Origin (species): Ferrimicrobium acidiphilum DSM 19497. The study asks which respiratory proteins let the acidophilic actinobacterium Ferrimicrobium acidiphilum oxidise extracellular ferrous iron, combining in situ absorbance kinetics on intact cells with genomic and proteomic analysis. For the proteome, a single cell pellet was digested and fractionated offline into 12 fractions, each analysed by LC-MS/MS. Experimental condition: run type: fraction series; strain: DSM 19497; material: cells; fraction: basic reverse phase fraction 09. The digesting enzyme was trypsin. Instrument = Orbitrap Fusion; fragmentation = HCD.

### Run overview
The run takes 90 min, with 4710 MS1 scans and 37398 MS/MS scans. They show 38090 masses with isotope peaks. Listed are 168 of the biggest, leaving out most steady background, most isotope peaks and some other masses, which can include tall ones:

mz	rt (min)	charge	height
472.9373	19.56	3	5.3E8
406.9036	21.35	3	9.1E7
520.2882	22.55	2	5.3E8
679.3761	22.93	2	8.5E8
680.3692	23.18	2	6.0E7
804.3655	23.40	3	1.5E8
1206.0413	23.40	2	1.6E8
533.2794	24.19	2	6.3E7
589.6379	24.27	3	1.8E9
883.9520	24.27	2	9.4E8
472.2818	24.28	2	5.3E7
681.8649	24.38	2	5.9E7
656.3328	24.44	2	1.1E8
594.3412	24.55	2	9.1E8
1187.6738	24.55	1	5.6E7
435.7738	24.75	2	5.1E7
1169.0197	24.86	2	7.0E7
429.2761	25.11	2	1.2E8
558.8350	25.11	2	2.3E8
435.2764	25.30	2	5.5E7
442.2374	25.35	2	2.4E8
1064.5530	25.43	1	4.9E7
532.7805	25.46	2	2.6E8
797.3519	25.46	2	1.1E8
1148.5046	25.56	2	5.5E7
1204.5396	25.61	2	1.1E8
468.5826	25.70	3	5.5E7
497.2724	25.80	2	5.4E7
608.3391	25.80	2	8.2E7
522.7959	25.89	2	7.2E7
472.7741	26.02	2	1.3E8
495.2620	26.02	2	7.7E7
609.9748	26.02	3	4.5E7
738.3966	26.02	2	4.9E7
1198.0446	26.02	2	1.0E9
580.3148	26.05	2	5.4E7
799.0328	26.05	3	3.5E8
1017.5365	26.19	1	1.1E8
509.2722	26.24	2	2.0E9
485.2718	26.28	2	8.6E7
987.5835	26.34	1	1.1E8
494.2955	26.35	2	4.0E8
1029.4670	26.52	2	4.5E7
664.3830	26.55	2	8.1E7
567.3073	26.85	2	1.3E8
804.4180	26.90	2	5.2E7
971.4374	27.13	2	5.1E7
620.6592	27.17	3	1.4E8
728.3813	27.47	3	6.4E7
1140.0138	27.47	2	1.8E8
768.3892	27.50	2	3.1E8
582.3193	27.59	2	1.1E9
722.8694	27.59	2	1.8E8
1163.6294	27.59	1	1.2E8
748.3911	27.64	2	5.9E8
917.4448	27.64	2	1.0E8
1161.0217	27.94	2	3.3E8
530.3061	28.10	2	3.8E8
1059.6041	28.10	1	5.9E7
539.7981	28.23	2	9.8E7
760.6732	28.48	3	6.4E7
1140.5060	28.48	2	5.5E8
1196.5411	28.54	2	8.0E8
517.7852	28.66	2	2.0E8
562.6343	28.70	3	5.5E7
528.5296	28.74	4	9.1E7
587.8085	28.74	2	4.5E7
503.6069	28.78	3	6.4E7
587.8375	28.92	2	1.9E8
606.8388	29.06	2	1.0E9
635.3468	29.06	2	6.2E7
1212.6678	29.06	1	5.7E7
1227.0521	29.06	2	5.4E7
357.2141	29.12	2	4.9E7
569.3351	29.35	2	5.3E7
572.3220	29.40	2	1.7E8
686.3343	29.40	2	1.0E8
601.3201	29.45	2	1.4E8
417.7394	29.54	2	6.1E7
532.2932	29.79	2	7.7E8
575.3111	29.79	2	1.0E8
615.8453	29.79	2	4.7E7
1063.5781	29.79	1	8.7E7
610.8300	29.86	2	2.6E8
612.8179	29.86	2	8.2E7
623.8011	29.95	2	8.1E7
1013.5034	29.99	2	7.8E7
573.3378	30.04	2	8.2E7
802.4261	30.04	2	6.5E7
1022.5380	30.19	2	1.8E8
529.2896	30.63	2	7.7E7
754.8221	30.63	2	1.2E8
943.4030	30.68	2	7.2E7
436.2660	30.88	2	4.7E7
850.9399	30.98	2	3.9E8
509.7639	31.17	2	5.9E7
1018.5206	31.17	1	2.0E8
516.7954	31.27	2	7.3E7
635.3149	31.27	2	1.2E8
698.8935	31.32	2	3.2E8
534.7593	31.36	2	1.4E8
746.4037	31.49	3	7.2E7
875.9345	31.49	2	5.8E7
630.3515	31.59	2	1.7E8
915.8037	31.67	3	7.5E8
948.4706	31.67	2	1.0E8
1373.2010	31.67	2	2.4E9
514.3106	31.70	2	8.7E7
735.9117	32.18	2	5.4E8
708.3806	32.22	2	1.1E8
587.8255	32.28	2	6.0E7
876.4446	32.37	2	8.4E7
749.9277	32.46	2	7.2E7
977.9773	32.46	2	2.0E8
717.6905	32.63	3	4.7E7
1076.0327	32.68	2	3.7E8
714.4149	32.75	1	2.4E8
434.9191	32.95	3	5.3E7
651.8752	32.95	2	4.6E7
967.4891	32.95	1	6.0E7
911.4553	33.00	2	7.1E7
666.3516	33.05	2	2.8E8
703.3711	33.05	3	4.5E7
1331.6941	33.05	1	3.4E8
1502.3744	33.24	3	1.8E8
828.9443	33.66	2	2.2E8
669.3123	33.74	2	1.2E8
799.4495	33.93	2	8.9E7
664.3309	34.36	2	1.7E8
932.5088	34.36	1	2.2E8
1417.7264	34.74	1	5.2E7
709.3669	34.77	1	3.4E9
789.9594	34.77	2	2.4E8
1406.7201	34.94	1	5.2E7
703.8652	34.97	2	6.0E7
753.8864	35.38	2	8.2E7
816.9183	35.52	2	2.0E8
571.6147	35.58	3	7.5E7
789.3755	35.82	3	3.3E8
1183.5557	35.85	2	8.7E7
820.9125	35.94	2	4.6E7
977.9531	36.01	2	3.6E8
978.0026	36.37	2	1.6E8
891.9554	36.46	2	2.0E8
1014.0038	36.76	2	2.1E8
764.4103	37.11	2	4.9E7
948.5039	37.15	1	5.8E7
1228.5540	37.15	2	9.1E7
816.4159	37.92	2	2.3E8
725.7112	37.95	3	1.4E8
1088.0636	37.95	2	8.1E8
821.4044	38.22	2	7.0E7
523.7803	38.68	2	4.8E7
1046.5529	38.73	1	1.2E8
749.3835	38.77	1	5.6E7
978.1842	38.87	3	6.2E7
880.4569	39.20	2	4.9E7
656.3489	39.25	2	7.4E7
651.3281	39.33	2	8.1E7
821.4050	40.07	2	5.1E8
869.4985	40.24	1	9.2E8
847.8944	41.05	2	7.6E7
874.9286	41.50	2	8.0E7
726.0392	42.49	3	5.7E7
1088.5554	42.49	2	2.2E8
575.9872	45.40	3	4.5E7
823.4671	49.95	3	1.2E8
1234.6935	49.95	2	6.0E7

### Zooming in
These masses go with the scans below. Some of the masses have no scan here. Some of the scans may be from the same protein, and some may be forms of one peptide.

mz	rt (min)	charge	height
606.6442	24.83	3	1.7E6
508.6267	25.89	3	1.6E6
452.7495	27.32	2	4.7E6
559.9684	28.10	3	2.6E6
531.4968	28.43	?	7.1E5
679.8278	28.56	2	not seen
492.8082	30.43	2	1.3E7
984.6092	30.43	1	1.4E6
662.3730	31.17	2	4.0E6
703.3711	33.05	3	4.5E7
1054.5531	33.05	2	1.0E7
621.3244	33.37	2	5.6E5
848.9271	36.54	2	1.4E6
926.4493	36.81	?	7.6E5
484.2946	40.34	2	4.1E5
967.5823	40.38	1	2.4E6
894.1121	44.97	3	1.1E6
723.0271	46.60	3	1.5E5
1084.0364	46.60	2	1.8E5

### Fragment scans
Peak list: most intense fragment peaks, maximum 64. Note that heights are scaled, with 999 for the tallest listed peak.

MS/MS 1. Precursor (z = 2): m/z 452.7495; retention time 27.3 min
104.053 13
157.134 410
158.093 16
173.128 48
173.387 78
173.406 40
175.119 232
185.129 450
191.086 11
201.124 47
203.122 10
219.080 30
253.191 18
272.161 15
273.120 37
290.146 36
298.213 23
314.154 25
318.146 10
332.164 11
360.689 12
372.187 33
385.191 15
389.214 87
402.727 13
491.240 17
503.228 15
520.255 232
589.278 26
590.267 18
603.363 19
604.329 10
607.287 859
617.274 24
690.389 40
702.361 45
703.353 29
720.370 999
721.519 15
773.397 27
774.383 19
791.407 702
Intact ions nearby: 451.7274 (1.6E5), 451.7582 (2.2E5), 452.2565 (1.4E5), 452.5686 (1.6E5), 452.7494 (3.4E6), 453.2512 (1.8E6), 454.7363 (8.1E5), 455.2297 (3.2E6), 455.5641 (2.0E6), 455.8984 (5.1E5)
Shortlist:
1. IALSMVDR (confidence 99%)
Annotated peaks:
175.119  y1
290.146  y2
389.214  y3
520.255  y4
607.287  y5
720.370  y6
360.689  y6(2+)
791.407  y7
185.129  b2
298.213  b3
158.093  y1-NH3
273.120  y2-NH3
372.187  y3-NH3
503.228  y4-NH3
589.278  y5-H2O
702.361  y6-H2O
773.397  y7-H2O
774.383  y7-NH3
157.134  a2
173.128  int(LS-CO)
191.086  int(SM-CO)
201.124  int(LS)
219.080  int(SM)
272.161  int(ALS)
314.154  int(LSM-H2O)
318.146  int(SMV)
332.164  int(LSM)
104.053  imm M

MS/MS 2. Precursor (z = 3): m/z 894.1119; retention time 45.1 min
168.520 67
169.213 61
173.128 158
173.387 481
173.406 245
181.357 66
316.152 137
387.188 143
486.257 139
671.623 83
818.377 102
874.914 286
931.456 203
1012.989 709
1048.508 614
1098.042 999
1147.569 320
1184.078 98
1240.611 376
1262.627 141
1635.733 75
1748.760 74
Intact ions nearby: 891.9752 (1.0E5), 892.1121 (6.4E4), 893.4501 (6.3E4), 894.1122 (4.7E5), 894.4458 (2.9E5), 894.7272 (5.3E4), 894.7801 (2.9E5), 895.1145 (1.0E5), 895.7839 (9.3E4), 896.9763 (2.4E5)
Shortlist:
1. SLDAVVAYLIDEEGTESEVKDLER (confidence 90%)
Annotated peaks:
1262.627  y11
1635.733  y14
818.377  y14(2+)
874.914  y15(2+)
931.456  y16(2+)
1012.989  y17(2+)
1048.508  y18(2+)
1098.042  y19(2+)
1147.569  y20(2+)
1240.611  y22(2+)
316.152  b3
387.188  b4
486.257  b5
173.128  a2

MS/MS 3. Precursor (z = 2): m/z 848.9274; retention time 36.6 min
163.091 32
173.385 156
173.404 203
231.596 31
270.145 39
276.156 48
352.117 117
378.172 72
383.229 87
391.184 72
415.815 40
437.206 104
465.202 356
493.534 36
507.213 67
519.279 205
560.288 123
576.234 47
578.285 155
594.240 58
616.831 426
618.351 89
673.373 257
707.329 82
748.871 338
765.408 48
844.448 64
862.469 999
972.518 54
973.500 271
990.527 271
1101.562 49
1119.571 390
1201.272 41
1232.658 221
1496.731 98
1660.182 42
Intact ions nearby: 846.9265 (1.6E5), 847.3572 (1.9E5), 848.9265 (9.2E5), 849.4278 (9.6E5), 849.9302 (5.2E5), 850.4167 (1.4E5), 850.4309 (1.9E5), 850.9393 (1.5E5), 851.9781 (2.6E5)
Shortlist:
1. SIC(+47.98)LLEQPFVKDEK (confidence 90%)
Annotated peaks:
276.156  y2
391.184  y3
519.279  y4
618.351  y5
862.469  y7
990.527  y8
1119.571  y9
560.288  y9(2+)
1232.658  y10
616.831  y10(2+)
673.373  y11(2+)
1496.731  y12
748.871  y12(2+)
352.117  b3
465.202  b4
578.285  b5
707.329  b6
972.518  y8-H2O
973.500  y8-NH3
1101.562  y9-H2O
437.206  a4
378.172  int(IC(+47.98)L)
507.213  int(C(+47.98)LLE)

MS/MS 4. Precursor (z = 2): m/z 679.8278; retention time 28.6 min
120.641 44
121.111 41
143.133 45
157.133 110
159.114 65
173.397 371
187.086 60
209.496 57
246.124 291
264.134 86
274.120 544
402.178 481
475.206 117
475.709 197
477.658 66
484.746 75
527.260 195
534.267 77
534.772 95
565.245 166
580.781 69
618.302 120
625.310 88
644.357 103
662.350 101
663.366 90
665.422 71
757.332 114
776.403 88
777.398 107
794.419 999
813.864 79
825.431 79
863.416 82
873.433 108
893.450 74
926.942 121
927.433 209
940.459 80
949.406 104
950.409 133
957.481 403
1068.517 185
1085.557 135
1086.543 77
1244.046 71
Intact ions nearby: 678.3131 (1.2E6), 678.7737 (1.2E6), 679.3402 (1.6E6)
Shortlist:
1. SWQYPAVGHTVN (confidence 85%)
2. something unlisted (confidence 15%)
Annotated peaks:
527.260  y5
794.419  y8
957.481  y9
1085.557  y10
274.120  b2
402.178  b3
565.245  b4
776.403  y8-H2O
777.398  y8-NH3
940.459  y9-NH3
1068.517  y10-NH3
534.267  y10-H2O(2+)
246.124  a2
534.772  y10-H2O(2+) isotope

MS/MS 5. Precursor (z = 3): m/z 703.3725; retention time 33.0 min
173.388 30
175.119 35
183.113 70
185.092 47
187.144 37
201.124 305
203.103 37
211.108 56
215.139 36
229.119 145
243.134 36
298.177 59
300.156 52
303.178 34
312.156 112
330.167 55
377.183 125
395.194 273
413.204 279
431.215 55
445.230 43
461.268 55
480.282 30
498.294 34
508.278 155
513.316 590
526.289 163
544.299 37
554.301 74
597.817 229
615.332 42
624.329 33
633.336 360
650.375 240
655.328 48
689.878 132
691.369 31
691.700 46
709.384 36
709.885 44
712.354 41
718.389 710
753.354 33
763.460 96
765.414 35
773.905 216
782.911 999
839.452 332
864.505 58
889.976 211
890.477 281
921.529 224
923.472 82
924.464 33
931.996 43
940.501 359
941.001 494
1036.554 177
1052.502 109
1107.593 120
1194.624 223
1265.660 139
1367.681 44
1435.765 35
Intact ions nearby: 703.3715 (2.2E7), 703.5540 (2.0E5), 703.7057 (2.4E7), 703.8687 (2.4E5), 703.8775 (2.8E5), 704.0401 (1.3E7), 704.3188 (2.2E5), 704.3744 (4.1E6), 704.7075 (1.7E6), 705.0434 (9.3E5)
Shortlist:
1. EVTTIEGLASADGTLHPLQR (confidence 99%)
Annotated peaks:
175.119  y1
303.178  y2
513.316  y4
650.375  y5
763.460  y6
864.505  y7
921.529  y8
461.268  y8(2+)
1036.554  y9
1107.593  y10
554.301  y10(2+)
1194.624  y11
597.817  y11(2+)
1265.660  y12
633.336  y12(2+)
689.878  y13(2+)
1435.765  y14
718.389  y14(2+)
782.911  y15(2+)
839.452  y16(2+)
889.976  y17(2+)
940.501  y18(2+)
229.119  b2
330.167  b3
431.215  b4
544.299  b5
624.329  y12-H2O(2+)
709.384  y14-H2O(2+)
773.905  y15-H2O(2+)
211.108  b2-H2O
312.156  b3-H2O
413.204  b4-H2O
526.289  b5-H2O
655.328  b6-H2O
712.354  b7-H2O
201.124  a2
185.092  int(TT-H2O)
187.144  int(TI-CO)
203.103  int(TT)
215.139  int(TI)
243.134  int(IE)
300.156  int(IEG)
445.230  int(TTIE)
709.885  y14-H2O(2+) isotope
890.477  y17(2+) isotope
941.001  y18(2+) isotope

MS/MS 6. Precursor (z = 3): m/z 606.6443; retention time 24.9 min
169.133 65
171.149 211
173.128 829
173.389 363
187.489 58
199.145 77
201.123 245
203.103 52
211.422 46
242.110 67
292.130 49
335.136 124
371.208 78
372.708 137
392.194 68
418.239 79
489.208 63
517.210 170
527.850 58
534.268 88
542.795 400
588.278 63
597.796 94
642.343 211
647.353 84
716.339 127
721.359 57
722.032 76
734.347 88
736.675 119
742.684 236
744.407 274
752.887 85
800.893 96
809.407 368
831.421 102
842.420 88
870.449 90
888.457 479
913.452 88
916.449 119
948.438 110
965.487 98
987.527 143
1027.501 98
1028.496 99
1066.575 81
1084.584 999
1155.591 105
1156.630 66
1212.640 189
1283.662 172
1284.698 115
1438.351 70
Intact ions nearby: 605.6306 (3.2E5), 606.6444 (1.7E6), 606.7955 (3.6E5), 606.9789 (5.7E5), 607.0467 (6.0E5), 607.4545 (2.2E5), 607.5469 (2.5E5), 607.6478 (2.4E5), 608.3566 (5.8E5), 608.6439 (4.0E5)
Shortlist:
1. TVNGYAGAPVGSPIYHSK (confidence 99%)
Annotated peaks:
371.208  y3
534.268  y4
647.353  y5
744.407  y6
372.708  y6(2+)
888.457  y8
987.527  y9
1084.584  y10
542.795  y10(2+)
1212.640  y12
1283.662  y13
642.343  y13(2+)
809.407  y16(2+)
201.123  b2
734.347  b8
870.449  y8-H2O
1066.575  y10-H2O
800.893  y16-NH3(2+)
588.278  b6-H2O
716.339  b8-H2O
913.452  b10-NH3
173.128  a2
292.130  int(GYA)
335.136  int(NGY)

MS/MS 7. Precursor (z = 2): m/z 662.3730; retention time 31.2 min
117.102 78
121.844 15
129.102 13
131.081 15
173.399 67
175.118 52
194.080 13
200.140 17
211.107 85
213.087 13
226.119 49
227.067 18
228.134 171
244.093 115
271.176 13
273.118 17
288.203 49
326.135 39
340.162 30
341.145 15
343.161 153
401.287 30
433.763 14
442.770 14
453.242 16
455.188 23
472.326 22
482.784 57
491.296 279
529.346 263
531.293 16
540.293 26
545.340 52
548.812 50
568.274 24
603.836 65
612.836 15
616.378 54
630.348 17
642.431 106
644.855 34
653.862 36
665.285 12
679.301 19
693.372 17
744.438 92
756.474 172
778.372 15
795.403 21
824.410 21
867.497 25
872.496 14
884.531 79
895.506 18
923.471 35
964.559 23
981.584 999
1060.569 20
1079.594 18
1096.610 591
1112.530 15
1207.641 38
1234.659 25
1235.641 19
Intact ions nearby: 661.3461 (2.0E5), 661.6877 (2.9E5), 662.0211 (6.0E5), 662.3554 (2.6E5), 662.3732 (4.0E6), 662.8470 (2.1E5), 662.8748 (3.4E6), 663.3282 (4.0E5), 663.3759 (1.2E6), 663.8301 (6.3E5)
Shortlist:
1. VQDPQNLGAILR (confidence 99%)
Annotated peaks:
175.118  y1
288.203  y2
401.287  y3
472.326  y4
529.346  y5
642.431  y6
756.474  y7
884.531  y8
442.770  y8(2+)
981.584  y9
491.296  y9(2+)
1096.610  y10
548.812  y10(2+)
612.836  y11(2+)
228.134  b2
343.161  b3
568.274  b5
795.403  b7
271.176  y2-NH3
867.497  y8-NH3
964.559  y9-NH3
482.784  y9-NH3(2+)
1079.594  y10-NH3
540.293  y10-NH3(2+)
1207.641  y11-NH3
603.836  y11-H2O(2+)
211.107  b2-NH3
326.135  b3-NH3
665.285  b6-NH3
778.372  b7-NH3
200.140  a2
653.862  prec-NH3(2+)
213.087  int(DP)
226.119  int(PQ)
244.093  int(QD)
340.162  int(PQN)
341.145  int(QDP)
455.188  int(DPQN)
Likely interfering peptide: SANLVAHMVSTQGAAGSIIR, 3+, precursor 661.69. Ions: b3 273.118, y5 545.340, y6 616.378, b7 693.372, y8 744.438, b8 824.410, y9 872.496, y11 1060.569

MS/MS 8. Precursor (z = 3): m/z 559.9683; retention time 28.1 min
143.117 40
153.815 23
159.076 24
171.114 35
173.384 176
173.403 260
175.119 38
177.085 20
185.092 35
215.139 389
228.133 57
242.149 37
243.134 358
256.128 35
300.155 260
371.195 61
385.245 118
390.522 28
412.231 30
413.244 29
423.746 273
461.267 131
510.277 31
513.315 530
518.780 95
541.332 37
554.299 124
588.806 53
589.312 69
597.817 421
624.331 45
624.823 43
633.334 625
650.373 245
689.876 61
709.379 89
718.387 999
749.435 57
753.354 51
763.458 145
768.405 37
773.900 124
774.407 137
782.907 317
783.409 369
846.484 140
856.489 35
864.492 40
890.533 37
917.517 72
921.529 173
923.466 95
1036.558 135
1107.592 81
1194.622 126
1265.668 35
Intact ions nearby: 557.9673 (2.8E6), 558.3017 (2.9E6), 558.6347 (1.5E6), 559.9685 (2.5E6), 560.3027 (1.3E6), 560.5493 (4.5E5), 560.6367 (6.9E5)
Relative to scan 5, this peptide measures about 430.21 Da lighter. Shared peaks include scan 5's y10(2+), y11, y11(2+), y12, y12(2+), y13(2+), y14(2+) and y15(2+).
Shortlist:
1. IEGLASADGTLHPLQR (confidence 99%)
Annotated peaks:
175.119  y1
513.315  y4
650.373  y5
763.458  y6
921.529  y8
461.267  y8(2+)
1036.558  y9
518.780  y9(2+)
1107.592  y10
554.299  y10(2+)
1194.622  y11
597.817  y11(2+)
1265.668  y12
633.334  y12(2+)
689.876  y13(2+)
718.387  y14(2+)
782.907  y15(2+)
243.134  b2
300.155  b3
413.244  b4
588.806  y11-H2O(2+)
624.823  y12-NH3(2+)
709.379  y14-H2O(2+)
773.900  y15-H2O(2+)
624.331  b7-H2O
215.139  a2
385.245  a4
143.117  int(GL-CO)
159.076  int(AS)
171.114  int(GL)
242.149  int(LQ)
371.195  int(EGLA)
589.312  y11-H2O(2+) isotope
774.407  y15-H2O(2+) isotope
783.409  y15(2+) isotope

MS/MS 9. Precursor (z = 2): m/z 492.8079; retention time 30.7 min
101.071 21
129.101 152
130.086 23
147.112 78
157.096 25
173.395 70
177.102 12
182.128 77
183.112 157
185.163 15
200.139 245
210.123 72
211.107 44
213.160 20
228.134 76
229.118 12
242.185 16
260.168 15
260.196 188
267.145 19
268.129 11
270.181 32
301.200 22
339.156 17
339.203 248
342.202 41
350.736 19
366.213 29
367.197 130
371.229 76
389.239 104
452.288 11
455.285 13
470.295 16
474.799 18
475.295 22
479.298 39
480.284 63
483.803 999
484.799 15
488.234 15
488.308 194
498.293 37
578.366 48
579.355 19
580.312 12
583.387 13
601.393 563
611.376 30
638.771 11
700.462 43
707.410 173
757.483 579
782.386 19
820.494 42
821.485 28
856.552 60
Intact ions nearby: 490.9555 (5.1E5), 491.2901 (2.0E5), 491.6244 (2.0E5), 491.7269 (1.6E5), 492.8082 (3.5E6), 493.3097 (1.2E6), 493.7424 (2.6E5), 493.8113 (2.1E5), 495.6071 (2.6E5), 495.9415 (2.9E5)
Shortlist:
1. QVGVLVELK (confidence 99%)
Annotated peaks:
147.112  y1
260.196  y2
389.239  y3
488.308  y4
601.393  y5
301.200  y5(2+)
700.462  y6
350.736  y6(2+)
757.483  y7
856.552  y8
228.134  b2
129.101  y1-H2O
130.086  y1-NH3
242.185  y2-H2O
371.229  y3-H2O
470.295  y4-H2O
583.387  y5-H2O
210.123  b2-H2O
211.107  b2-NH3
267.145  b3-H2O
268.129  b3-NH3
366.213  b4-H2O
367.197  b4-NH3
479.298  b5-H2O
480.284  b5-NH3
578.366  b6-H2O
579.355  b6-NH3
707.410  b7-H2O
820.494  b8-H2O
821.485  b8-NH3
101.071  a1
200.139  a2
483.803  prec-H2O(2+)
157.096  int(VG)
185.163  int(VL-CO)
213.160  int(VL)
229.118  int(VE)
270.181  int(GVL)
342.202  int(LVE)
455.285  int(LVEL)

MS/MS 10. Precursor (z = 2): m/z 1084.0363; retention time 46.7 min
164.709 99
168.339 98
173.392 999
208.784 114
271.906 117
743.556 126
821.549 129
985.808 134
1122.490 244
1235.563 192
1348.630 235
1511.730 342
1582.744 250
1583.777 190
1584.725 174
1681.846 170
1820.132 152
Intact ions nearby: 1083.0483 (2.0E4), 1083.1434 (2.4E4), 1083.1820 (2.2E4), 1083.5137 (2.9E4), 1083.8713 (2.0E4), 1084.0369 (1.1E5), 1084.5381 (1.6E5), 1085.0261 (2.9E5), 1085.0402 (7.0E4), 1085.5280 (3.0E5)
Shortlist:
1. SLDAVVAYLIDEEGTESEVK (confidence 90%)
Annotated peaks:
1122.490  y10
1235.563  y11
1348.630  y12
1511.730  y13
1582.744  y14
1681.846  y15

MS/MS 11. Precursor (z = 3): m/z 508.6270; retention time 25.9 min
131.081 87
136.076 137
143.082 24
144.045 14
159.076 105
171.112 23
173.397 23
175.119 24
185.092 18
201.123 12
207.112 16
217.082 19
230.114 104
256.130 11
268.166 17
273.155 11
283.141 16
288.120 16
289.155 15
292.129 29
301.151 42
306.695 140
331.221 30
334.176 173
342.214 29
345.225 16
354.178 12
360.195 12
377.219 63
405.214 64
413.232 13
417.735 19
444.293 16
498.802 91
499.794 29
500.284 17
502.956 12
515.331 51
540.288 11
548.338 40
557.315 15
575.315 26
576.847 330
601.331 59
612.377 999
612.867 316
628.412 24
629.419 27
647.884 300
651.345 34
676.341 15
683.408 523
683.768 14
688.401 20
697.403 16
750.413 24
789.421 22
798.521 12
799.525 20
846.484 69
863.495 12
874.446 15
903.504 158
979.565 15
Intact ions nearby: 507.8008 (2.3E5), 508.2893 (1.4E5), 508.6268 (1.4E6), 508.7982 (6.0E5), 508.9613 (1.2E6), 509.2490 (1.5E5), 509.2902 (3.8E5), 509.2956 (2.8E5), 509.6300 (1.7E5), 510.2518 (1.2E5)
Shortlist:
1. SAAAAGVGGVILPERR (confidence 99%)
Annotated peaks:
175.119  y1
331.221  y2
557.315  y4
498.802  y9(2+)
548.338  y10(2+)
576.847  y11(2+)
647.884  y13(2+)
683.408  y14(2+)
159.076  b2
230.114  b3
301.151  b4
540.288  y4-NH3
979.565  y9-NH3
283.141  b4-H2O
354.178  b5-H2O
131.081  a2
273.155  a4
502.956  prec-NH3(3+)
Likely interfering peptide: LGYAPAVVAR, 2+, precursor 508.80. Ions: b2 171.112, b3 334.176, y3 345.225, b4 405.214, y4 444.293, y5 515.331, y8 846.484, y9 903.504

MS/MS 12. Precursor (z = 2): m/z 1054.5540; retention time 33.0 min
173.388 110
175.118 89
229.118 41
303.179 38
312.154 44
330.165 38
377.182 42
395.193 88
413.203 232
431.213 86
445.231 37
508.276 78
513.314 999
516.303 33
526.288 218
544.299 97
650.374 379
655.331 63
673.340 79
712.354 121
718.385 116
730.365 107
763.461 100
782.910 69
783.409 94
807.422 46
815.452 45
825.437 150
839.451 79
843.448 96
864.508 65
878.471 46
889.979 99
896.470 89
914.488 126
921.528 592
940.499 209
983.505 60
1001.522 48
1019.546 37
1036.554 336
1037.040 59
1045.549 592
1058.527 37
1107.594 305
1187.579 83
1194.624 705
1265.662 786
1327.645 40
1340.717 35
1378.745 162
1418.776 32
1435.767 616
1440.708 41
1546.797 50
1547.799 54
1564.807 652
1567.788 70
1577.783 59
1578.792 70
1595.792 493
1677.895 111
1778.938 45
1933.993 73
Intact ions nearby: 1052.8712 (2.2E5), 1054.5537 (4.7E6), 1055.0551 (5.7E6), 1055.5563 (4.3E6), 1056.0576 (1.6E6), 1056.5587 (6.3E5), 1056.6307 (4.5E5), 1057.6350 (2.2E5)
Same neutral mass as scan 5, in a different charge state and at about the same time. Recurring here: that scan's y11, y12, y14, y14(2+), y15(2+), y16(2+), y17(2+) and y18(2+).
Shortlist:
1. EVTTIEGLASADGTLHPLQR (confidence 99%)
Annotated peaks:
175.118  y1
303.179  y2
513.314  y4
650.374  y5
763.461  y6
864.508  y7
921.528  y8
1036.554  y9
1107.594  y10
1194.624  y11
1265.662  y12
1378.745  y13
1435.767  y14
718.385  y14(2+)
1564.807  y15
782.910  y15(2+)
1677.895  y16
839.451  y16(2+)
1778.938  y17
889.979  y17(2+)
940.499  y18(2+)
229.118  b2
330.165  b3
431.213  b4
544.299  b5
673.340  b6
730.365  b7
843.448  b8
914.488  b9
1001.522  b10
1187.579  b12
1595.792  b16
1933.993  b19
1546.797  y15-H2O
1547.799  y15-NH3
312.154  b3-H2O
413.203  b4-H2O
526.288  b5-H2O
655.331  b6-H2O
712.354  b7-H2O
825.437  b8-H2O
896.470  b9-H2O
983.505  b10-H2O
1327.645  b14-H2O
1440.708  b15-H2O
1577.783  b16-H2O
516.303  a5
815.452  a8
1045.549  prec-H2O(2+)
445.231  int(TTIE)
783.409  y15(2+) isotope
1578.792  b16-H2O isotope

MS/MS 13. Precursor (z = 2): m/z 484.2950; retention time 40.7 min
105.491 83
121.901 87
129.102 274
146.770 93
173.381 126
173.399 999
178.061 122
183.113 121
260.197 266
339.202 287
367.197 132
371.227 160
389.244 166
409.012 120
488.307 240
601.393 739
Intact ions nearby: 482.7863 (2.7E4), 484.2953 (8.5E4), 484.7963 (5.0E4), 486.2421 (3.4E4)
Relative to scan 9, this peptide measures about 17.03 Da lighter. The peaks in common include that scan's y2, y3, y4 and y5.
Shortlist:
1. (-17.03)-QVGVLVELK (confidence 99%)
Annotated peaks:
260.197  y2
389.244  y3
488.307  y4
601.393  y5
367.197  b4
129.102  y1-H2O
371.227  y3-H2O
183.113  a2
339.202  a4

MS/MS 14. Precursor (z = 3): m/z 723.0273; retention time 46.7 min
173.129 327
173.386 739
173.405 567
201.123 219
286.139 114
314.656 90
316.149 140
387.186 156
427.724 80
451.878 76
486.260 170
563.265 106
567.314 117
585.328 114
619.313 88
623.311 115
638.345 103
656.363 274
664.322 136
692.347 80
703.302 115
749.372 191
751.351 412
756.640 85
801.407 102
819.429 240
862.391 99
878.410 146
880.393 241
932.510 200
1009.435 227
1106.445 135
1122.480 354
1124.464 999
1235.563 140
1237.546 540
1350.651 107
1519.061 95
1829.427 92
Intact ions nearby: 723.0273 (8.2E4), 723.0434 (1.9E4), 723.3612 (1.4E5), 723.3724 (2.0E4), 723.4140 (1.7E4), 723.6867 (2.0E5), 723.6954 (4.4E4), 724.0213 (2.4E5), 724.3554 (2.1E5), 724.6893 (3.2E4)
Compared with scan 2, the neutral mass is about 513.25 Da lighter. The peaks in common include scan 2's b3, b4 and b5. Moved by the same mass: that scan's y11 to 749.372 (y7 here), y14 to 1122.480 (y10 here).
Shortlist:
1. SLDAVVAYLIDEEGTESEVK (confidence 99%)
Annotated peaks:
692.347  y6
749.372  y7
878.410  y8
1122.480  y10
1235.563  y11
201.123  b2
316.149  b3
387.186  b4
486.260  b5
585.328  b6
656.363  b7
819.429  b8
932.510  b9
567.314  b6-H2O
638.345  b7-H2O
801.407  b8-H2O
173.129  a2
286.139  int(DAV)

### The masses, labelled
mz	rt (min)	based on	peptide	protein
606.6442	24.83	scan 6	TVNGYAGAPVGSPIYHSK	Uncharacterized protein (A0A0D8FV03)
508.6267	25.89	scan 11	SAAAAGVGGVILPERR	rlmB
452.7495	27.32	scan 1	IALSMVDR	tsf
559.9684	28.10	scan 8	IEGLASADGTLHPLQR	coxS
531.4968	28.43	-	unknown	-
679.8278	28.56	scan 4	SWQYPAVGHTVN	Uncharacterized protein (A0A0D8FV03)
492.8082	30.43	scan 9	QVGVLVELK	tsf
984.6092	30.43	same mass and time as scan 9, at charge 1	QVGVLVELK	tsf
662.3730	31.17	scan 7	VQDPQNLGAILR	rlmB
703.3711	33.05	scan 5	EVTTIEGLASADGTLHPLQR	coxS
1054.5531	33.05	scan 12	EVTTIEGLASADGTLHPLQR	coxS
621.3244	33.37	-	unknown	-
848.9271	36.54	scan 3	SIC(+47.98)LLEQPFVKDEK	tsf
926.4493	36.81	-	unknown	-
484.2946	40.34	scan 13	(-17.03)-QVGVLVELK	tsf
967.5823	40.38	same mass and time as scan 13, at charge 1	(-17.03)-QVGVLVELK	tsf
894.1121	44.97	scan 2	SLDAVVAYLIDEEGTESEVKDLER	a variant or close relative of Type I restriction enzyme EcoKI subunit R (A0A0D8FT05)
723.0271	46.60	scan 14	SLDAVVAYLIDEEGTESEVK	a variant or close relative of Type I restriction enzyme EcoKI subunit R (A0A0D8FT05)
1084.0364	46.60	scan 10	SLDAVVAYLIDEEGTESEVK	a variant or close relative of Type I restriction enzyme EcoKI subunit R (A0A0D8FT05)

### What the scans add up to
- Scans 1, 3, 9 and 13: 3 peptides of Elongation factor Ts (tsf, A0A0D8FVW0). These scans cover residues 62-78 and 230-243 of its 265 residues.
- Scans 2, 10 and 14: 2 peptides of Type I restriction enzyme EcoKI subunit R (FEAC_19760, A0A0D8FT05) or of its close relatives.
- Scans 4 and 6: 2 peptides of Uncharacterized protein (FEAC_15460, A0A0D8FV03). These scans cover residues 41-67 of its 68 residues.
- Scans 5, 8 and 12: 2 peptides of Carbon monoxide dehydrogenase small chain (coxS, A0A0D8FWN7). These scans cover residues 70-89 of its 157 residues.
- Scans 7 and 11: 2 peptides of 23S rRNA (Guanosine-2'-O-)-methyltransferase RlmB (rlmB, A0A0D8FVL4). These scans cover residues 101-128 of its 243 residues.